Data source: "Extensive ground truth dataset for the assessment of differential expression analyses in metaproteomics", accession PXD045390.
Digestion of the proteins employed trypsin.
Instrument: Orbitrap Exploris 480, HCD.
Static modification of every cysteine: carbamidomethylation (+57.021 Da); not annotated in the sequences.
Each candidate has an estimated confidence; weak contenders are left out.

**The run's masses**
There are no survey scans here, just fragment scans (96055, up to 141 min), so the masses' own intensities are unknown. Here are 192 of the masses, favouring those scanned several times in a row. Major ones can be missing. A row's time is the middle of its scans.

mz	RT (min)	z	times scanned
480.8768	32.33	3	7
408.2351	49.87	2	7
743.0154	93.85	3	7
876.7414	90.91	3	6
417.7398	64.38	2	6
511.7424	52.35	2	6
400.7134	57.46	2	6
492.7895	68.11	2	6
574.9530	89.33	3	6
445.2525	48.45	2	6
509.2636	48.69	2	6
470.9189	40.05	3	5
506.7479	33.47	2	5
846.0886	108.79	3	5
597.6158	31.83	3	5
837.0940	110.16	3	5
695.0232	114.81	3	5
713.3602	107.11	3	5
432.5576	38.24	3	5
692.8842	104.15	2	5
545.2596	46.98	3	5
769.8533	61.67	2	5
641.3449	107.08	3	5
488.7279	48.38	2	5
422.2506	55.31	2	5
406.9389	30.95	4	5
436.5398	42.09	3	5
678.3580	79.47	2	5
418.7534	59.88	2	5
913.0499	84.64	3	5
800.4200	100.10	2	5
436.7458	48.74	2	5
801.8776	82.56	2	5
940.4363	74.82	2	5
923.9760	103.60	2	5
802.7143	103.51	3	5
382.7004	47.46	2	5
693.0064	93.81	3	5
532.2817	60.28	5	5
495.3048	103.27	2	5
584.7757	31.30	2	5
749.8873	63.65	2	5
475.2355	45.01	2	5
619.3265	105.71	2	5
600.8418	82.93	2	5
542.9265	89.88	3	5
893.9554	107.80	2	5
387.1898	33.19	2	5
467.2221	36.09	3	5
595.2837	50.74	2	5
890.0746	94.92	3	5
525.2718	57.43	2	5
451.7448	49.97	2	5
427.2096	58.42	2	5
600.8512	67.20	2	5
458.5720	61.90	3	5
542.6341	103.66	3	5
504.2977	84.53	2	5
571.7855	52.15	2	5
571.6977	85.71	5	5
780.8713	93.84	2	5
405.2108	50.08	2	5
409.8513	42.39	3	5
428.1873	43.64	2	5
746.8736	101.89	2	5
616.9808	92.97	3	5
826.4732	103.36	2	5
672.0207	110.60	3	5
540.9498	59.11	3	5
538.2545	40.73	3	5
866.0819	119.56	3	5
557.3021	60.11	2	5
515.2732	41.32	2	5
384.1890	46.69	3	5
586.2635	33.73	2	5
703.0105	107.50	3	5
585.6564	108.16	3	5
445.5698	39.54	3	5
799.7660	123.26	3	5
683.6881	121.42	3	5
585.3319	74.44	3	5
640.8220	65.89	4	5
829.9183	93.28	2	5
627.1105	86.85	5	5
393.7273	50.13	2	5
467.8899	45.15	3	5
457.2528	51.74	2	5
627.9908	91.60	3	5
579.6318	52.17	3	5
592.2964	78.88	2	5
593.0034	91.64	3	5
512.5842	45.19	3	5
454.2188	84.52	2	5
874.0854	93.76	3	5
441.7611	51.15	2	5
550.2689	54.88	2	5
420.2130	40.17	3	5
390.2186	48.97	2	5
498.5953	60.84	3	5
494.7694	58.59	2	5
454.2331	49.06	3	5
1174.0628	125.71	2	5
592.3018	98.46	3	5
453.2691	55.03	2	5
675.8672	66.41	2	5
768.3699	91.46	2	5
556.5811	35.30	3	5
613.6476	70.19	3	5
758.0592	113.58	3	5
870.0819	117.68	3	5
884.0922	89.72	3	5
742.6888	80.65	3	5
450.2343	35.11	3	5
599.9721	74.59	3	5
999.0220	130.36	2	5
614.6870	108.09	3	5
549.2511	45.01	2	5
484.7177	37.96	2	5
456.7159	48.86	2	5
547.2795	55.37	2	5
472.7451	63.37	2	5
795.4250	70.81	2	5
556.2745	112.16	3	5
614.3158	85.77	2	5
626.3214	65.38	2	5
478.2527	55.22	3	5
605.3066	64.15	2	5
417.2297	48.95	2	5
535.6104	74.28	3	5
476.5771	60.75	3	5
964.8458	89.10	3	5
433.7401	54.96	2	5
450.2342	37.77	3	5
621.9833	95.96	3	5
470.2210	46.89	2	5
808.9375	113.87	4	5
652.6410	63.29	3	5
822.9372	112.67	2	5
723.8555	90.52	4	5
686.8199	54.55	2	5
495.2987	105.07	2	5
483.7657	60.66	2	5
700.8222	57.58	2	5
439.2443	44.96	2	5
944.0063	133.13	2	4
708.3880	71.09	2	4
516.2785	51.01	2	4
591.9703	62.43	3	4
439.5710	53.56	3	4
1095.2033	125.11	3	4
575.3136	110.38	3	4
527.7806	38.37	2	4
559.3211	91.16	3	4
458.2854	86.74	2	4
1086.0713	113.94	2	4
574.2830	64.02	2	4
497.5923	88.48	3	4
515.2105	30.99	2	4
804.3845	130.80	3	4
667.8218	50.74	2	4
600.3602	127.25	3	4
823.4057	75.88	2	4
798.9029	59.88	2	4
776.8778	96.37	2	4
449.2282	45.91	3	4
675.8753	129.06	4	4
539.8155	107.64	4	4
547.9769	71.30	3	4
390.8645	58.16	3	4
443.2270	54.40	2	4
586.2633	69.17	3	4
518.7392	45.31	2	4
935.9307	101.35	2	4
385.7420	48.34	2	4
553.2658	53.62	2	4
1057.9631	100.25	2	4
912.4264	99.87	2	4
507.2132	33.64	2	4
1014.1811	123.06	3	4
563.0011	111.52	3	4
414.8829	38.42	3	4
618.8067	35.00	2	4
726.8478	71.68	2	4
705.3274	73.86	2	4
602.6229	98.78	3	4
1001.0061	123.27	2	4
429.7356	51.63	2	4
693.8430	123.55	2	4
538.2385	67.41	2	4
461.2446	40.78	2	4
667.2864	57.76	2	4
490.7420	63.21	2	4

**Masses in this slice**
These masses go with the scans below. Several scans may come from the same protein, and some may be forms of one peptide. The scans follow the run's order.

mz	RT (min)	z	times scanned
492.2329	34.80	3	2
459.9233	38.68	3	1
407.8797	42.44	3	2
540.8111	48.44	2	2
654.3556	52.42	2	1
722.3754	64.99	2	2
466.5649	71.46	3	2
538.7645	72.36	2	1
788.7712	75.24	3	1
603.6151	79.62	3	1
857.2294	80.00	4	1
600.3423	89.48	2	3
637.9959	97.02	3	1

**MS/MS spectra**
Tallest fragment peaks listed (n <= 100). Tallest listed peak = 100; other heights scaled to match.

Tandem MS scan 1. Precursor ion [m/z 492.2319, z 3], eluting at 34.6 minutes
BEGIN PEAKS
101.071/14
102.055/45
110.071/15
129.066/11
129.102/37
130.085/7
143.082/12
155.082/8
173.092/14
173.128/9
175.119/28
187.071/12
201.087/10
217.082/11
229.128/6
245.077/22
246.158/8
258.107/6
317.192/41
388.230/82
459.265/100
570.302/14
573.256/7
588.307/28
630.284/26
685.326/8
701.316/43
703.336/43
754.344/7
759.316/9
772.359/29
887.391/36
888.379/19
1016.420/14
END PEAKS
Fragment ions: y1 (175.119) | y2 (246.158) | y3 (317.192) | y4 (388.230) | y5 (459.265) | y6 (588.307) | y7 (703.336) | b2 (129.066) | b6 (630.284) | b7 (701.316) | b8 (772.359) | b9 (887.391) | b10 (1016.420) | y2-NH3 (229.128) | y6-H2O (570.302) | y7-H2O (685.326) | b8-H2O (754.344) | a2 (101.071) | int. AA (143.082) | int. EA-CO (173.092) | int. AD (187.071) | int. EA (201.087) | int. DE-CO (217.082) | int. DE (245.077) | int. AAD (258.107) | immonium E (102.055)
Proposed sequence: GASREEAADEAAAAR 99%
Source protein: Transmembrane protein (RL2654, Q1MFY1, Rhizobium johnstonii)

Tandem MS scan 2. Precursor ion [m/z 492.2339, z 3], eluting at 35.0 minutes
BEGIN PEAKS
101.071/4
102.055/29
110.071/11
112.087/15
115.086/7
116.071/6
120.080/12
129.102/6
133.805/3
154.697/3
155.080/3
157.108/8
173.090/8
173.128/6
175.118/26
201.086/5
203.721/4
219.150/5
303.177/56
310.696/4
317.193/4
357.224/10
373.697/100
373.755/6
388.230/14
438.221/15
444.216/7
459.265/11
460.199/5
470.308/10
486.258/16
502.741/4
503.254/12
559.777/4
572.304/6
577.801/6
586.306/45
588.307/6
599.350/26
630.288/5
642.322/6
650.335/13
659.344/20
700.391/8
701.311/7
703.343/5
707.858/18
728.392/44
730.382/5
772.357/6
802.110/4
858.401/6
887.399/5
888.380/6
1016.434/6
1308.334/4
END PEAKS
The same precursor as scan 1 and at about the same time. Recurring here: scan 1's b9, b10, y1, y3, y4, y5, y6 and y7.
Fragment ions: y1 (175.118) | y3 (317.193) | y4 (388.230) | y5 (459.265) | y6 (588.307) | y7 (703.343) | b6 (630.288) | b7 (701.311) | b8 (772.357) | b9 (887.399) | b10 (1016.434) | y1-H2O (157.108) | a2 (101.071) | immonium E (102.055) | immonium R-NH3 (112.087)
Proposed sequence: GASREEAADEAAAAR 90%
Source protein: Transmembrane protein (RL2654, Q1MFY1, Rhizobium johnstonii)

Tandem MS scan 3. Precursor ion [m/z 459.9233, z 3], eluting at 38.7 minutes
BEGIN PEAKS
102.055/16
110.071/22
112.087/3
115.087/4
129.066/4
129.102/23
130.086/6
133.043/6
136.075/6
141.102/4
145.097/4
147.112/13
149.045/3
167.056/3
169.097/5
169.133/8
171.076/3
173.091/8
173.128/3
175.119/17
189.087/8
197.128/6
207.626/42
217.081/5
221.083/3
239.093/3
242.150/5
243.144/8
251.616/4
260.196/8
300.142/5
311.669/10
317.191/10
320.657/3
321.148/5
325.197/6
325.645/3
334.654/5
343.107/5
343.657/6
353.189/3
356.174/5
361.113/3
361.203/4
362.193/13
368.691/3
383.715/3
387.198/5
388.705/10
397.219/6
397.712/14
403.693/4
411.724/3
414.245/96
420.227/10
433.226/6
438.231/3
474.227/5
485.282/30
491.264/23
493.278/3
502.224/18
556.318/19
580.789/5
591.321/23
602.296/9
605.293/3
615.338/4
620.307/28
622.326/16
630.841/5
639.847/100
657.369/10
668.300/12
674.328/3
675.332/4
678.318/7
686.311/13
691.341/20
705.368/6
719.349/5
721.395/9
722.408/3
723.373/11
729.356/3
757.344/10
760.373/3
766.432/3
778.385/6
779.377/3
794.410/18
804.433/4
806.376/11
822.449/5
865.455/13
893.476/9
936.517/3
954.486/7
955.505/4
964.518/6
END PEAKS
Fragment ions: y1 (175.119) | y3 (317.191) | y4 (414.245) | y4 2+ (207.626) | y5 (485.282) | y5 2+ (243.144) | y6 (556.318) | y7 (657.369) | y10 (954.486) | y12 2+ (591.321) | y13 2+ (639.847) | b2 (197.128) | b7 (721.395) | b7 2+ (361.203) | b8 (822.449) | b8 2+ (411.724) | b9 (893.476) | b10 (964.518) | y4-NH3 (397.219) | y9-H2O 2+ (420.227) | y13-H2O 2+ (630.841) | b8-H2O (804.433) | a2 (169.133) | a10 (936.517) | int. PA-CO (141.102) | int. TA-CO (145.097) | int. PA (169.097) | int. TA (173.091) | int. PAR (325.197) | int. PARPAE (622.326) | immonium E (102.055) | immonium R-NH3 (112.087)
Proposed sequence: VPARPAETAAPAAR 99%
Source protein: Transmembrane protein (RL2654, Q1MFY1, Rhizobium johnstonii)
Likely interfering peptide: SEREPSAEACLK, charge 3, m/z 459.55; its peaks: y1 (147.112) | b2 (217.081) | y2 (260.196) | y4 (491.264) | b4 (502.224) | y5 (620.307) | b6 (686.311) | y6 (691.341) | b7 (757.344)

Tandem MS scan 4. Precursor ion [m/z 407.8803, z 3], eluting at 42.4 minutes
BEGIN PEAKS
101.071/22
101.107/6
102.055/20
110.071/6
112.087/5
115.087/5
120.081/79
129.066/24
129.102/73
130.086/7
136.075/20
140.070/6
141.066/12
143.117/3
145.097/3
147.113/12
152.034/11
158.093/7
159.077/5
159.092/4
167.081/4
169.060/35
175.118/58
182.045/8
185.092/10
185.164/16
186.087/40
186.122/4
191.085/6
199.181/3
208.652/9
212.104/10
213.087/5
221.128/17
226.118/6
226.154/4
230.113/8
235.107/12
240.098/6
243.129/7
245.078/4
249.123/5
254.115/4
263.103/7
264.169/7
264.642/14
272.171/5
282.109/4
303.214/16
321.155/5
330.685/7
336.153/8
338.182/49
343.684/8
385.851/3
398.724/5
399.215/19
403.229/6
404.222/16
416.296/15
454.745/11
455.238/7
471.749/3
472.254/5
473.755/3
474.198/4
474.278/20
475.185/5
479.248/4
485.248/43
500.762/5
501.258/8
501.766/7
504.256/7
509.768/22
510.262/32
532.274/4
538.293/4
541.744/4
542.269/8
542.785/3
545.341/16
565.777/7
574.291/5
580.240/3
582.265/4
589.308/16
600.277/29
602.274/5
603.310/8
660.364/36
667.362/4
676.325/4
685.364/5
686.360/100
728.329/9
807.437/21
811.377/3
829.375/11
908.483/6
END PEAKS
Fragment ions: y1 (175.118) | y2 (303.214) | y3 (416.296) | y3 2+ (208.652) | y4 (545.341) | y5 (660.364) | y5 2+ (330.685) | y6 (807.437) | y6 2+ (404.222) | y7 (908.483) | y7 2+ (454.745) | b2 (186.087) | y4-H2O 2+ (264.169) | y8-H2O 2+ (509.768) | y8-NH3 2+ (510.262) | y9-NH3 2+ (574.291) | b2-NH3 (169.060) | a2 (158.093) | immonium Q (101.071) | immonium K (101.107) | immonium E (102.055) | immonium R-NH3 (112.087) | immonium F (120.081)
Proposed sequence: GQQTFDEIKR 99%
Source protein: Transmembrane protein (RL2654, Q1MFY1, Rhizobium johnstonii)

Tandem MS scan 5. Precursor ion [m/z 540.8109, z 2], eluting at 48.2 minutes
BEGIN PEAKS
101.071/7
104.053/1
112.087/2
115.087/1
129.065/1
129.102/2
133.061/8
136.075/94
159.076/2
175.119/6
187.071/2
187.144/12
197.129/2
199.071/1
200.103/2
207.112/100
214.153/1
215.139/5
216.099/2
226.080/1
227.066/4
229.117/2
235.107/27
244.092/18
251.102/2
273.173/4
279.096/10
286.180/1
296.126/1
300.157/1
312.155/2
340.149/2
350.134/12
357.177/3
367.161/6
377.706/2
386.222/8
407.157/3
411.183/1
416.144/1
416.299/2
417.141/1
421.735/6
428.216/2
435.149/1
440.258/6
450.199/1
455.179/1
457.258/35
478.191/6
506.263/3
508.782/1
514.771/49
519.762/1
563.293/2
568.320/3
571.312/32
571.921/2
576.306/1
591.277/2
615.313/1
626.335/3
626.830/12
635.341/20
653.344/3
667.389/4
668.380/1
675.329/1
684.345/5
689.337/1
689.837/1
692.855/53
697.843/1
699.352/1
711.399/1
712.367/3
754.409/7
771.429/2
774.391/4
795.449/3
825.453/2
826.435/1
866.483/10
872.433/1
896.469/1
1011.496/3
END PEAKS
Fragment ions: y1 (175.119) | y4 (440.258) | y5 (568.320) | y6 (667.389) | y7 (795.449) | y8 (866.483) | b2 (215.139) | b3 (286.180) | b2-H2O (197.129) | a2 (187.144) | immonium Q (101.071) | immonium R-NH3 (112.087)
Proposed sequence: TLAQVQPAPR 90%
Source protein: Transmembrane protein (RL2654, Q1MFY1, Rhizobium johnstonii)

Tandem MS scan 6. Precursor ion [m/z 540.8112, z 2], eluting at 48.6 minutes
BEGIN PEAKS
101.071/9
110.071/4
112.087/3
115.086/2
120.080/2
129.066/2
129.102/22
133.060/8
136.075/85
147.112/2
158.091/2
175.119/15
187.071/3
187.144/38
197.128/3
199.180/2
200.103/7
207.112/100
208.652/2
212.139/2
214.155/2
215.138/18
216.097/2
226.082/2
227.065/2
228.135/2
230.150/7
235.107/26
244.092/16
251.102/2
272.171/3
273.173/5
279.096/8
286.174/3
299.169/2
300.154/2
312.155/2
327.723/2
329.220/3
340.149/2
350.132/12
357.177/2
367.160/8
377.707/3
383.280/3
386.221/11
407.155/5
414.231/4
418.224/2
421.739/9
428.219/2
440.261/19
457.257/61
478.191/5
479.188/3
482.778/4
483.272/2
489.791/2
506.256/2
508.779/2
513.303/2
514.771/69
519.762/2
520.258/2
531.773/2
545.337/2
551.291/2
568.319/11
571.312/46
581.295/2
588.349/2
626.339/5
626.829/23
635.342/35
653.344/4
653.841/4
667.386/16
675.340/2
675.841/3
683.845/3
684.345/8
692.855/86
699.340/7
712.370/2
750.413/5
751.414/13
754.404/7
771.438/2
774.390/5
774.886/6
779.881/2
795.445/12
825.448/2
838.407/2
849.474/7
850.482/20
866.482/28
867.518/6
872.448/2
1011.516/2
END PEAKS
The same precursor as scan 5 and at about the same time. Shared peaks include scan 5's b2, b3, y1, y4, y5, y6, y7 and y8.
Fragment ions: y1 (175.119) | y2 (272.171) | y4 (440.261) | y5 (568.319) | y6 (667.386) | y7 (795.445) | y8 (866.482) | b2 (215.138) | b3 (286.174) | b4 (414.231) | b5 (513.303) | y1-NH3 (158.091) | y5-NH3 (551.291) | b2-H2O (197.128) | a2 (187.144) | immonium Q (101.071) | immonium R-NH3 (112.087)
Proposed sequence: TLAQVQPAPR 99%
Source protein: Transmembrane protein (RL2654, Q1MFY1, Rhizobium johnstonii)

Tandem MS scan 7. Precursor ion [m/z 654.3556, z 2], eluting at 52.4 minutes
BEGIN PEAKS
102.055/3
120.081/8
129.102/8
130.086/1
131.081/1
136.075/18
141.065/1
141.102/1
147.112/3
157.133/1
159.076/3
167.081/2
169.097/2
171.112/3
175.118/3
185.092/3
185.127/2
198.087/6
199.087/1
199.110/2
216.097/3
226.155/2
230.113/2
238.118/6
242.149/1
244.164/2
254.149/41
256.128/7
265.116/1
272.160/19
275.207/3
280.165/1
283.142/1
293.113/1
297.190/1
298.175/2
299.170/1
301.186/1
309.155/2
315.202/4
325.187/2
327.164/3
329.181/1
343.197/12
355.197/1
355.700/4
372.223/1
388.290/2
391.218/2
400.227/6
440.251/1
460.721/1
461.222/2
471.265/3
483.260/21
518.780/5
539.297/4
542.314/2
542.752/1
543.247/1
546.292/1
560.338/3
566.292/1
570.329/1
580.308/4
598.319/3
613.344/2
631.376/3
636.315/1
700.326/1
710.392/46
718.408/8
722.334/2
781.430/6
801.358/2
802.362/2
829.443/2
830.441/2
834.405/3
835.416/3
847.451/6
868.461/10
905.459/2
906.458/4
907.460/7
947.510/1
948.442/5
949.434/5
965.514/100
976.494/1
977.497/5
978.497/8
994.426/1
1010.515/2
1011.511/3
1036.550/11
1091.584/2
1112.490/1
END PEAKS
Fragment ions: y1 (175.118) | y3 (400.227) | y4 (471.265) | y6 (613.344) | y7 (710.392) | y7 2+ (355.700) | y8 (781.430) | y8 2+ (391.218) | y9 (868.461) | y10 (965.514) | y10 2+ (483.260) | y11 (1036.550) | y11 2+ (518.780) | b2 (159.076) | b3 (272.160) | b4 (343.197) | b5 (440.251) | b7 (598.319) | y10-H2O (947.510) | b2-H2O (141.065) | b3-H2O (254.149) | b4-H2O (325.187) | b7-H2O (580.308) | a2 (131.081) | a3 (244.164) | a4 (315.202) | int. AP-CO (141.102) | int. IA-CO (157.133) | int. PS-H2O (167.081) | int. AP (169.097) | int. PS (185.092) | int. IA (185.127) | int. APS-H2O (238.118) | int. APS (256.128) | int. APSA (327.164)
Proposed sequence: GTIAPSAPAAAPQR 99%
Source protein: Transmembrane protein (RL2654, Q1MFY1, Rhizobium johnstonii)

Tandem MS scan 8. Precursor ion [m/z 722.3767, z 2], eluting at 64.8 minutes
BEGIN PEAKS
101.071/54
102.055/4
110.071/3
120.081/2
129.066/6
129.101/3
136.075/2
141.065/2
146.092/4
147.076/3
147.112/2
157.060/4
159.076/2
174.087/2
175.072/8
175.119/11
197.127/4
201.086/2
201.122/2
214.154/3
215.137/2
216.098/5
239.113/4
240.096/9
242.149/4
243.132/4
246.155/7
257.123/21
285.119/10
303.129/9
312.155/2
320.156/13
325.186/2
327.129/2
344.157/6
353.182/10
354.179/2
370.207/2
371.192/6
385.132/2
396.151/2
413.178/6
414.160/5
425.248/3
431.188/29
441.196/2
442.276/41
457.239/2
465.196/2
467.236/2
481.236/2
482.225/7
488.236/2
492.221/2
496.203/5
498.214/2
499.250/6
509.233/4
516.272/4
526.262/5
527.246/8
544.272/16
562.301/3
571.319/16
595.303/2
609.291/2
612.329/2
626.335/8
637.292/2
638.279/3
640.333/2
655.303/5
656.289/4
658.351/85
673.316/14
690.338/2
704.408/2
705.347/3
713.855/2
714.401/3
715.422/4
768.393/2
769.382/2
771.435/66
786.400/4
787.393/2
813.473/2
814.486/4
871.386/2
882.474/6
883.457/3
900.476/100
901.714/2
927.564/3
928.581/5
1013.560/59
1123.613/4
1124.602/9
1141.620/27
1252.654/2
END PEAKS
Fragment ions: y1 (175.119) | y2 (246.155) | y4 (442.276) | y5 (571.319) | y6 (658.351) | y7 (771.435) | y8 (900.476) | y9 (1013.560) | y10 (1141.620) | b2 (175.072) | b3 (303.129) | b4 (431.188) | b5 (544.272) | b6 (673.316) | b7 (786.400) | y4-NH3 (425.248) | y8-H2O (882.474) | y8-NH3 (883.457) | y10-H2O (1123.613) | y10-NH3 (1124.602) | y11-NH3 (1252.654) | y11-H2O 2+ (626.335) | b2-H2O (157.060) | b3-H2O (285.119) | b4-H2O (413.178) | b4-NH3 (414.160) | b5-H2O (526.262) | b5-NH3 (527.246) | b6-H2O (655.303) | b6-NH3 (656.289) | b7-H2O (768.393) | a2 (147.076) | prec-NH3 2+ (713.855) | int. PV (197.127) | int. IS (201.122) | int. QL-CO (214.154) | int. LE-CO (215.137) | int. SQ (216.098) | int. QL (242.149) | int. LE (243.132) | int. QQ (257.123) | int. SQQ (344.157) | int. QLE-H2O (353.182) | int. QQL (370.207) | int. QLE (371.192) | int. SQQL (457.239) | int. QQLE (499.250) | immonium Q (101.071) | immonium E (102.055)
Proposed sequence: SSQQLEISEPVAR 99%
Source protein: Transmembrane protein (RL2654, Q1MFY1, Rhizobium johnstonii)

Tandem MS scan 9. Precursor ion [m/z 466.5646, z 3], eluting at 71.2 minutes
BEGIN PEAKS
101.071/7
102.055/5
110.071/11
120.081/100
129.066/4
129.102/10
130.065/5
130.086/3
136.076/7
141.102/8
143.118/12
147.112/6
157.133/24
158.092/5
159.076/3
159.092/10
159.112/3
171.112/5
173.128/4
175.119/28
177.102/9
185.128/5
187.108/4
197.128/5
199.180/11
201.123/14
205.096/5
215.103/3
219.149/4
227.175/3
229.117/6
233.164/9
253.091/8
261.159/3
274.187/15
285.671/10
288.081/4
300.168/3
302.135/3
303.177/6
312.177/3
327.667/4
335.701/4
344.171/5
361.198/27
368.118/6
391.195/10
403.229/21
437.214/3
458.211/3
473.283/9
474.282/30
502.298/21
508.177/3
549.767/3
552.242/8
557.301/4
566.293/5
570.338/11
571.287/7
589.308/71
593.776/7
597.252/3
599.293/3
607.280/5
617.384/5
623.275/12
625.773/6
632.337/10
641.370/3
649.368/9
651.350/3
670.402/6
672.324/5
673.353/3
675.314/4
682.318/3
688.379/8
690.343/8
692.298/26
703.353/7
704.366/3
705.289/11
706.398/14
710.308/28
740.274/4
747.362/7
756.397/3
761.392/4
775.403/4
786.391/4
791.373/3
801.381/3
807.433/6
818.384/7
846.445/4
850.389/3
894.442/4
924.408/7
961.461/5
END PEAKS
Fragment ions: y1 (175.119) | y2 (361.198) | y3 (474.282) | y4 (589.308) | y5 (688.379) | y6 (775.403) | y7 (846.445) | y8 (961.461) | y9 2+ (549.767) | y10 2+ (607.280) | b2 (185.128) | b4 (437.214) | b5 (552.242) | b6 (623.275) | b7 (710.308) | b9 (924.408) | y1-NH3 (158.092) | y2-NH3 (344.171) | b7-H2O (692.298) | b8-H2O (791.373) | a2 (157.133) | a7 (682.318) | int. SVD (302.135) | int. DHD (368.118) | immonium H (110.071) | immonium W (159.092)
Proposed sequence: AIDHDASVDLWR 99%
Source protein: Transmembrane protein (RL2654, Q1MFY1, Rhizobium johnstonii)
Likely interfering peptide: KDFPTTGFVEVR, charge 3, m/z 465.91; its peaks: y2 (274.187) | b3 (391.195) | y3 (403.229) | y4 (502.298) | y5 (649.368) | b6 (690.343) | b7 (747.362) | y7 (807.433)

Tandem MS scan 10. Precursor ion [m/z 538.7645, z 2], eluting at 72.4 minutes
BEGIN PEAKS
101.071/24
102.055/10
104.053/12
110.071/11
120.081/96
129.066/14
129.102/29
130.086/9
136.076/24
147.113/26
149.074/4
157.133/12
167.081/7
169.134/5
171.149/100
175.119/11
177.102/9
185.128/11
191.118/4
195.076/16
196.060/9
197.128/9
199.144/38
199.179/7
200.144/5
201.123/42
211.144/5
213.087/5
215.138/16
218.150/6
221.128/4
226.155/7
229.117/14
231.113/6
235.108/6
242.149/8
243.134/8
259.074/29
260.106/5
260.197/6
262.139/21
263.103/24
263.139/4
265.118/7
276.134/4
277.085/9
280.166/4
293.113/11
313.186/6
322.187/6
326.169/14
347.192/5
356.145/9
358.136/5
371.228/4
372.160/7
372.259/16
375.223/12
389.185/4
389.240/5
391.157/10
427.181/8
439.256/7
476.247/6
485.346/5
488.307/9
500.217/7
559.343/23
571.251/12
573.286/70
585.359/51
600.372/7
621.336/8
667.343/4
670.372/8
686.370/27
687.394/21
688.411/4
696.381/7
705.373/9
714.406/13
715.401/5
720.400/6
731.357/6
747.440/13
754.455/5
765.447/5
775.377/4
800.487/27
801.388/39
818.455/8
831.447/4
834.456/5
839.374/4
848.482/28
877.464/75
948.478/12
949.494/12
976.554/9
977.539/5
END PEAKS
Fragment ions: y1 (147.113) | y2 (218.150) | y3 (347.192) | y5 (573.286) | y6 (686.370) | b2 (129.066) | b3 (276.134) | b4 (391.157) | y1-H2O (129.102) | y1-NH3 (130.086) | y2-NH3 (201.123) | a2 (101.071) | int. DLP (326.169) | int. PEE (356.145) | int. PEEA (427.181) | immonium E (102.055) | immonium F (120.081)
Proposed sequence: GAFDLPEEAK 99%
Source protein: Transmembrane protein (RL2654, Q1MFY1, Rhizobium johnstonii)
Likely interfering peptide: VVYEPVELK, charge 2, m/z 538.31; its peaks: b2 (199.144) | y2 (260.197) | y3 (389.240) | y4 (488.307) | y5 (585.359) | y6 (714.406) | y7 (877.464)

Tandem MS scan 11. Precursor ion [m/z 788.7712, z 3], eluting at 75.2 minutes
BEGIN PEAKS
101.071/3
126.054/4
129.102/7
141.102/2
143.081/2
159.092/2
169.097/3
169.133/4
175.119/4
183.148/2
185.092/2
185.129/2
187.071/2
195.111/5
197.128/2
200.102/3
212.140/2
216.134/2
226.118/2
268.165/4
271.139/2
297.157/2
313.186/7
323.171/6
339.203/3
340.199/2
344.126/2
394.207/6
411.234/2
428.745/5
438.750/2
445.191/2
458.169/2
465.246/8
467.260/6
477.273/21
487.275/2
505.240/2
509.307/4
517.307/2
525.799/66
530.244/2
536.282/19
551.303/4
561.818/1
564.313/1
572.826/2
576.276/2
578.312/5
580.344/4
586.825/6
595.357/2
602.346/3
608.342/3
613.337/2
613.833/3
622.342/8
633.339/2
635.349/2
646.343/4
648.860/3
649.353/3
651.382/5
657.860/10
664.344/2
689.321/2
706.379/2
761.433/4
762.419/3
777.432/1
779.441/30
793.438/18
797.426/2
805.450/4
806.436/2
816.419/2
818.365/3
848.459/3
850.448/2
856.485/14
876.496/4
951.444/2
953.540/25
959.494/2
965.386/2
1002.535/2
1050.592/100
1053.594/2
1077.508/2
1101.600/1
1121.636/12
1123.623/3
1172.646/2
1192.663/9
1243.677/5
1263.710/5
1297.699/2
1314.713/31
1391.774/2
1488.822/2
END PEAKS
Fragment ions: y1 (175.119) | y5 (517.307) | y6 (646.343) | y8 (856.485) | y8 2+ (428.745) | y9 (953.540) | y9 2+ (477.273) | y10 (1050.592) | y10 2+ (525.799) | y11 (1121.636) | y12 (1192.663) | y13 (1263.710) | y14 (1391.774) | y15 (1488.822) | y16 2+ (793.438) | b2 (185.092) | b3 (313.186) | b5 (509.307) | b6 (580.344) | b7 (651.382) | b8 (779.441) | b9 (876.496) | b9 2+ (438.750) | b10 2+ (487.275) | b11 (1101.600) | b11 2+ (551.303) | b12 (1172.646) | b12 2+ (586.825) | b13 (1243.677) | b13 2+ (622.342) | b14 (1314.713) | b14 2+ (657.860) | b15 2+ (706.379) | y17-H2O 2+ (848.459) | b8-H2O (761.433) | b8-NH3 (762.419) | b12-NH3 2+ (578.312) | b13-H2O 2+ (613.337) | b13-NH3 2+ (613.833) | b14-NH3 (1297.699) | b14-H2O 2+ (648.860) | b14-NH3 2+ (649.353) | int. AP-CO (141.102) | int. AA (143.081) | int. AP (169.097) | int. PV-CO (169.133) | int. PP (195.111) | int. PV (197.128) | int. AQ (200.102) | int. SK (216.134) | int. QP (226.118) | int. PVA (268.165) | int. AAQ (271.139) | int. AQP (297.157) | int. QPP (323.171) | int. PVAA (339.203) | int. AQPP (394.207) | int. PPQAA (465.246) | int. PVAAQ (467.260) | int. PPQAAA (536.282) | int. PVAAQP (564.313) | immonium Q (101.071)
Proposed sequence: PSKPVAAQPPQAAAPPPIEATGLR 99%
Source protein: Transmembrane protein (RL2654, Q1MFY1, Rhizobium johnstonii)

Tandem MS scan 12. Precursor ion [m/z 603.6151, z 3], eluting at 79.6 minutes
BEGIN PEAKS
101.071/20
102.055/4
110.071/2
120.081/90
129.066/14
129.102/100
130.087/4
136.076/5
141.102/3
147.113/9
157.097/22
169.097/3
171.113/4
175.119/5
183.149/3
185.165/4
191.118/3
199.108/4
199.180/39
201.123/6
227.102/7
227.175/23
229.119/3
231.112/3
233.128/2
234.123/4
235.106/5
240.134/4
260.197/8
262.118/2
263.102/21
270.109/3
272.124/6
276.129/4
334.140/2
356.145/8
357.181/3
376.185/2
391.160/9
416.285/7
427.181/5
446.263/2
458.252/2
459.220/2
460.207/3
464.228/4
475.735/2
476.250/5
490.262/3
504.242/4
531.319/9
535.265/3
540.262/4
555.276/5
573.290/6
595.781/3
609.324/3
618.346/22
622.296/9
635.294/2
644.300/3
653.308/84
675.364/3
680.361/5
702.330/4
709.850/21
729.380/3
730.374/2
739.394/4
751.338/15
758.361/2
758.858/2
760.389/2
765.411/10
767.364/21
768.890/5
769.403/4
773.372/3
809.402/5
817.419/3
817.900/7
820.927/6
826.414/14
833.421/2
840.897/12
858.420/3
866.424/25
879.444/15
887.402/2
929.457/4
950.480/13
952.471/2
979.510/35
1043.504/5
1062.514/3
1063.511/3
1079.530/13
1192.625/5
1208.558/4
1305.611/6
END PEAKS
Against scan 10, this peptide measures about 732.31 Da heavier. Shared peaks include that scan's b2 and b4. Shifted by that mass: that scan's y2 to 950.480 (y9 here), y5 to 1305.611 (y12 here).
Fragment ions: y1 (175.119) | y4 (464.228) | y5 (535.265) | y6 (622.296) | y7 (751.338) | y8 (879.444) | y9 (950.480) | y9 2+ (475.735) | y10 2+ (540.262) | y11 (1208.558) | y12 (1305.611) | y12 2+ (653.308) | y13 2+ (709.850) | y14 2+ (767.364) | y15 2+ (840.897) | b2 (129.066) | b4 (391.160) | b5 (504.242) | y11-H2O 2+ (595.781) | y12-H2O 2+ (644.300) | y14-H2O 2+ (758.361) | y14-NH3 2+ (758.858) | a2 (101.071) | a5 (476.250) | int. PE-CO (199.108) | int. DL-CO (201.123) | int. PE (227.102) | int. DL (229.119) | int. FD-CO (235.106) | int. FD (263.102) | int. AFD (334.140) | int. PEE (356.145) | int. FDL (376.185) | int. PEEA (427.181) | int. PEEAK (555.276) | immonium E (102.055) | immonium F (120.081)
Proposed sequence: GAFDLPEEAKESASAMR 90%
Source protein: Transmembrane protein (RL2654, Q1MFY1, Rhizobium johnstonii)
Likely interfering peptide: LIIGEAYAVEK, charge 2, m/z 603.34; its peaks: y1 (147.113) | b2 (227.175) | y4 (446.263) | y5 (609.324) | y6 (680.361) | y7 (809.402) | y8 (866.424) | y9 (979.510)

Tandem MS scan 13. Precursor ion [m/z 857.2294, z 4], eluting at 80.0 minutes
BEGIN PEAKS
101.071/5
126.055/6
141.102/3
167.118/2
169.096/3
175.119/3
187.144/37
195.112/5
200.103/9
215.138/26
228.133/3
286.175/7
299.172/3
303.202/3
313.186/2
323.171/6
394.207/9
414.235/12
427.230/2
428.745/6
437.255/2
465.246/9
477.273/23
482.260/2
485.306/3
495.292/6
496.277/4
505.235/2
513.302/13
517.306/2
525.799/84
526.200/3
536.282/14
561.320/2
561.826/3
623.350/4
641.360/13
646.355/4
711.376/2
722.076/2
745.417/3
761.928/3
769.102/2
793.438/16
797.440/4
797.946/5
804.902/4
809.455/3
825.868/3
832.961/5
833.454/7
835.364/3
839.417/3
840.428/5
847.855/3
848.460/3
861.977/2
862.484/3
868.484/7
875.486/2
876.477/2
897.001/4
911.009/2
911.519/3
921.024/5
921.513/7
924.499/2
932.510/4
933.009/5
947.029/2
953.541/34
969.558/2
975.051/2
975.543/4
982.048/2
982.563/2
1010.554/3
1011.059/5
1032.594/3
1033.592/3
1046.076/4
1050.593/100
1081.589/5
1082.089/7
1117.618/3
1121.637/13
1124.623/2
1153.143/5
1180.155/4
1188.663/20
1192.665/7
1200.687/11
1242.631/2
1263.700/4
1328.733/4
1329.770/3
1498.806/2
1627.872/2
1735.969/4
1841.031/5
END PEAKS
Against scan 11, this peptide measures about 1061.60 Da heavier. Recurring here: that scan's y9, y9 2+, y10, y10 2+, y11, y12, y13 and y16 2+. Shifted by that mass, divided by the ion's charge: scan 11's b8 to 1841.031 (b18 here), b9 2+ to 969.558 (b19 2+ here), b11 2+ to 1082.089 (b21 2+ here), b12 2+ to 1117.618 (b22 2+ here), b13 2+ to 1153.143 (b23 2+ here).
Fragment ions: y1 (175.119) | y5 (517.306) | y6 (646.355) | y8 2+ (428.745) | y9 (953.541) | y9 2+ (477.273) | y10 (1050.593) | y10 2+ (525.799) | y11 (1121.637) | y11 2+ (561.320) | y12 (1192.665) | y13 (1263.700) | y16 2+ (793.438) | b2 (215.138) | b3 (286.175) | b4 (414.235) | b5 (513.302) | b6 (641.360) | b8 (809.455) | b18 (1841.031) | b18 2+ (921.024) | b19 2+ (969.558) | b21 2+ (1082.089) | b22 2+ (1117.618) | b22 3+ (745.417) | b23 2+ (1153.143) | b23 3+ (769.102) | b24 2+ (1188.663) | y10-H2O (1032.594) | y17-H2O 2+ (848.460) | y22-H2O 2+ (1081.589) | b5-H2O (495.292) | b5-NH3 (496.277) | b6-H2O (623.350) | b24-NH3 2+ (1180.155) | a2 (187.144) | a5 (485.306) | int. PA-CO (141.102) | int. PP-CO (167.118) | int. PA (169.096) | int. PP (195.112) | int. AQ (200.103) | int. QV (228.133) | int. AQV (299.172) | int. LAQ (313.186) | int. QPP (323.171) | int. QPAP (394.207) | int. AQVQ (427.230) | int. PPQAA (465.246) | int. PPQAAA (536.282) | immonium Q (101.071) | y11 2+ isotope (561.826) | y10-H2O isotope (1033.592)
Proposed sequence: TLAQVQPAPRPSKPVAAQPPQAAAPPPIEATGLR 99%
Source protein: Transmembrane protein (RL2654, Q1MFY1, Rhizobium johnstonii)

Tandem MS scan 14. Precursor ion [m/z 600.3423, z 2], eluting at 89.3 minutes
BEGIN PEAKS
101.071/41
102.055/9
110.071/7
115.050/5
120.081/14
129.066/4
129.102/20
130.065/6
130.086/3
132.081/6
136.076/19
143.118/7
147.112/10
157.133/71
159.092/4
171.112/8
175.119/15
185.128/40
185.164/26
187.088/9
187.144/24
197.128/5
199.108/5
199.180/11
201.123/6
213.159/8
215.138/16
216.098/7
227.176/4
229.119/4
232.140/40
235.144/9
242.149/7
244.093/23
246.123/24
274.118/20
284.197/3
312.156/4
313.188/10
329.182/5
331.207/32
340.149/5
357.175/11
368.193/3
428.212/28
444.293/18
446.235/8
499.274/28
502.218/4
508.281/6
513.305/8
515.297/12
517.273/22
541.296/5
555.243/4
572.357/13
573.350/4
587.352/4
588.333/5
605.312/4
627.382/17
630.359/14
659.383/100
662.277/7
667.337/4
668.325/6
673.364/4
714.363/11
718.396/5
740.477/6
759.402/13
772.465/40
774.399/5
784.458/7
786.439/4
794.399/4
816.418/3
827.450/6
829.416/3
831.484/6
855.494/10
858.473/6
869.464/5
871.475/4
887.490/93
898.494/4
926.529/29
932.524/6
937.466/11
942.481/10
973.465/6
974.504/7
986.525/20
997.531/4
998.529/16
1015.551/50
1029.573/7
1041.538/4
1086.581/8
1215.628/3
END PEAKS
Fragment ions: y1 (175.119) | y2 (232.140) | y3 (331.207) | y4 (444.293) | y5 (572.357) | y6 (659.383) | y7 (772.465) | y8 (887.490) | y9 (1015.551) | y9 2+ (508.281) | b2 (185.128) | b3 (313.188) | b4 (428.212) | b5 (541.296) | b8 (869.464) | y9-H2O (997.531) | y9-NH3 (998.529) | y9-H2O 2+ (499.274) | a2 (157.133) | a5 (513.305) | int. IS (201.123) | int. SQ (216.098) | int. DI (229.119) | int. LQ (242.149) | int. QD (244.093) | int. ISQ (329.182) | int. LQD (357.175) | immonium Q (101.071)
Proposed sequence: ALQDISQLVGR 99%
Source protein: Transmembrane protein (RL2654, Q1MFY1, Rhizobium johnstonii)
Likely interfering peptide: VIDEKEVEVEIADGVR, charge 3, m/z 600.65; its peaks: b2 (213.159) | y4 (446.235) | y5 (517.273) | y6 (630.359) | b6 (714.363) | y7 (759.402) | b8 (942.481) | b9 (1041.538) | y10 (1086.581)

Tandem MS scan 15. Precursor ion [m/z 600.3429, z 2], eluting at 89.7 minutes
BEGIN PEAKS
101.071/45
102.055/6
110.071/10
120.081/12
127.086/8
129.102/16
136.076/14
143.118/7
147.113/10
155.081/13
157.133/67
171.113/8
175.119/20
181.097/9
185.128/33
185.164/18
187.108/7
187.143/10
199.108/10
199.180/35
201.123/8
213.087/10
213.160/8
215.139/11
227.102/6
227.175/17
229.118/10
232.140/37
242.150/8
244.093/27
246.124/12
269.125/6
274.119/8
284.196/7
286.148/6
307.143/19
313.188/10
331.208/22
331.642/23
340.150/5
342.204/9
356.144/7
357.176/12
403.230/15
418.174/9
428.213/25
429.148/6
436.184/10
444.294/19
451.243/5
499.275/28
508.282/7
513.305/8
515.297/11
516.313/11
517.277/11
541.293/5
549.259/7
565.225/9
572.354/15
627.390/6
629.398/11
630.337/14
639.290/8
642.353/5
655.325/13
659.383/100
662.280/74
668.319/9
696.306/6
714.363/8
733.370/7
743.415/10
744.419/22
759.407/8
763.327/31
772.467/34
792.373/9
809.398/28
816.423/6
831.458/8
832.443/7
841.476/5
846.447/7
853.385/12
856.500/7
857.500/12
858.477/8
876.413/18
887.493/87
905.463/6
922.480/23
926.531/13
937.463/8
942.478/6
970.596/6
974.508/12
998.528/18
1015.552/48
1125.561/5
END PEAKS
Same precursor as scan 14 and at about the same time. The peaks in common include that scan's y3, y4, y5, y6, y7, y8, y9 and y9 2+.
Fragment ions: y1 (175.119) | y2 (232.140) | y3 (331.208) | y4 (444.294) | y5 (572.354) | y6 (659.383) | y7 (772.467) | y8 (887.493) | y9 (1015.552) | y9 2+ (508.282) | b2 (185.128) | b3 (313.188) | b4 (428.213) | b5 (541.293) | y6-NH3 (642.353) | y9-NH3 (998.528) | y9-H2O 2+ (499.275) | a2 (157.133) | a5 (513.305) | int. LQD (357.176) | immonium Q (101.071)
Proposed sequence: ALQDISQLVGR 99%
Source protein: Transmembrane protein (RL2654, Q1MFY1, Rhizobium johnstonii)

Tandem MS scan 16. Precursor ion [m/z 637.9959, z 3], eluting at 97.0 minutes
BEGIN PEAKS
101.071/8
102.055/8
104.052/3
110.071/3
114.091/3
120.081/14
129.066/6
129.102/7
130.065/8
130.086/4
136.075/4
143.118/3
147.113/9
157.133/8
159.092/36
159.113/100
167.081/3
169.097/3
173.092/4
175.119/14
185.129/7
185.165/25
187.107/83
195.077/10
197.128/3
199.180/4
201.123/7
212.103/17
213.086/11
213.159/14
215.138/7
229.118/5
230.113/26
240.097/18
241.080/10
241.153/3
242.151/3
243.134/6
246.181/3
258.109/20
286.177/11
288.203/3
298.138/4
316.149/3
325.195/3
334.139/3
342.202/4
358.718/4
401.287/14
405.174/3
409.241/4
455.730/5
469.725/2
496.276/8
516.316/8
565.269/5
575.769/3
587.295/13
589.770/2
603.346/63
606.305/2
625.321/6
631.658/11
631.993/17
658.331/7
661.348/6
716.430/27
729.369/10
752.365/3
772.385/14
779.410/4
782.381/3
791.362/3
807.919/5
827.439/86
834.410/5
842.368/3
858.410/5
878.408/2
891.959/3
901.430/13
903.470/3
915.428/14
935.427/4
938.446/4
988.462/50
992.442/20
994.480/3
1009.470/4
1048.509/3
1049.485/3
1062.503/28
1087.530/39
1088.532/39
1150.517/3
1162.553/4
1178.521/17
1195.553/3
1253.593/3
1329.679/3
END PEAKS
Fragment ions: y1 (175.119) | y2 (288.203) | y3 (401.287) | y4 (516.316) | y5 (603.346) | y6 (716.430) | y6 2+ (358.718) | y12 (1329.679) | y15 2+ (827.439) | y16 2+ (891.959) | b2 (258.109) | b10 (1009.470) | b11 (1195.553) | b2-H2O (240.097) | b2-NH3 (241.080) | b5-NH3 (565.269) | b6-H2O (661.348) | b7-NH3 (791.362) | b8-NH3 (878.408) | b9-NH3 (935.427) | b10-NH3 (992.442) | b11-NH3 (1178.521) | b11-NH3 2+ (589.770) | a1 (101.071) | a2 (230.113) | prec-H2O 3+ (631.658) | prec-NH3 3+ (631.993) | int. EPA (298.138) | int. ISD (316.149) | int. DLL (342.202) | immonium E (102.055) | immonium W (159.092)
Proposed sequence: QEPARPESGGWISDLLR picked at isotope +1 99%
Source protein: Transmembrane protein (RL2654, Q1MFY1, Rhizobium johnstonii)

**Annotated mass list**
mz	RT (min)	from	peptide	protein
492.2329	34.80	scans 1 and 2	GASREEAADEAAAAR	Transmembrane protein (Q1MFY1)
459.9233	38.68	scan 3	VPARPAETAAPAAR	Transmembrane protein (Q1MFY1)
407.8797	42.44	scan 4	GQQTFDEIKR	Transmembrane protein (Q1MFY1)
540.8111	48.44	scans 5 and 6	TLAQVQPAPR	Transmembrane protein (Q1MFY1)
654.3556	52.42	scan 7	GTIAPSAPAAAPQR	Transmembrane protein (Q1MFY1)
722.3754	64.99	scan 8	SSQQLEISEPVAR	Transmembrane protein (Q1MFY1)
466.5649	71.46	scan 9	AIDHDASVDLWR	Transmembrane protein (Q1MFY1)
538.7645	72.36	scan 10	GAFDLPEEAK	Transmembrane protein (Q1MFY1)
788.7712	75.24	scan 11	PSKPVAAQPPQAAAPPPIEATGLR	Transmembrane protein (Q1MFY1)
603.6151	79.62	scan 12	GAFDLPEEAKESASAMR	Transmembrane protein (Q1MFY1)
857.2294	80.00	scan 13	TLAQVQPAPRPSKPVAAQPPQAAAPPPIEATGLR	Transmembrane protein (Q1MFY1)
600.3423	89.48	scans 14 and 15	ALQDISQLVGR	Transmembrane protein (Q1MFY1)
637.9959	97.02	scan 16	QEPARPESGGWISDLLR picked at isotope +1	Transmembrane protein (Q1MFY1)

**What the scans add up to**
- Scans 1, 2, 3, 4, 5, 6, 7, 8, 9, 10, 11, 12, 13, 14, 15 and 16: 13 peptides of Transmembrane protein (RL2654, Q1MFY1, Rhizobium johnstonii). These scans cover residues 2092-2108, 2117-2188, 2208-2253, 2277-2288 and 2307-2316 of its 2375 residues.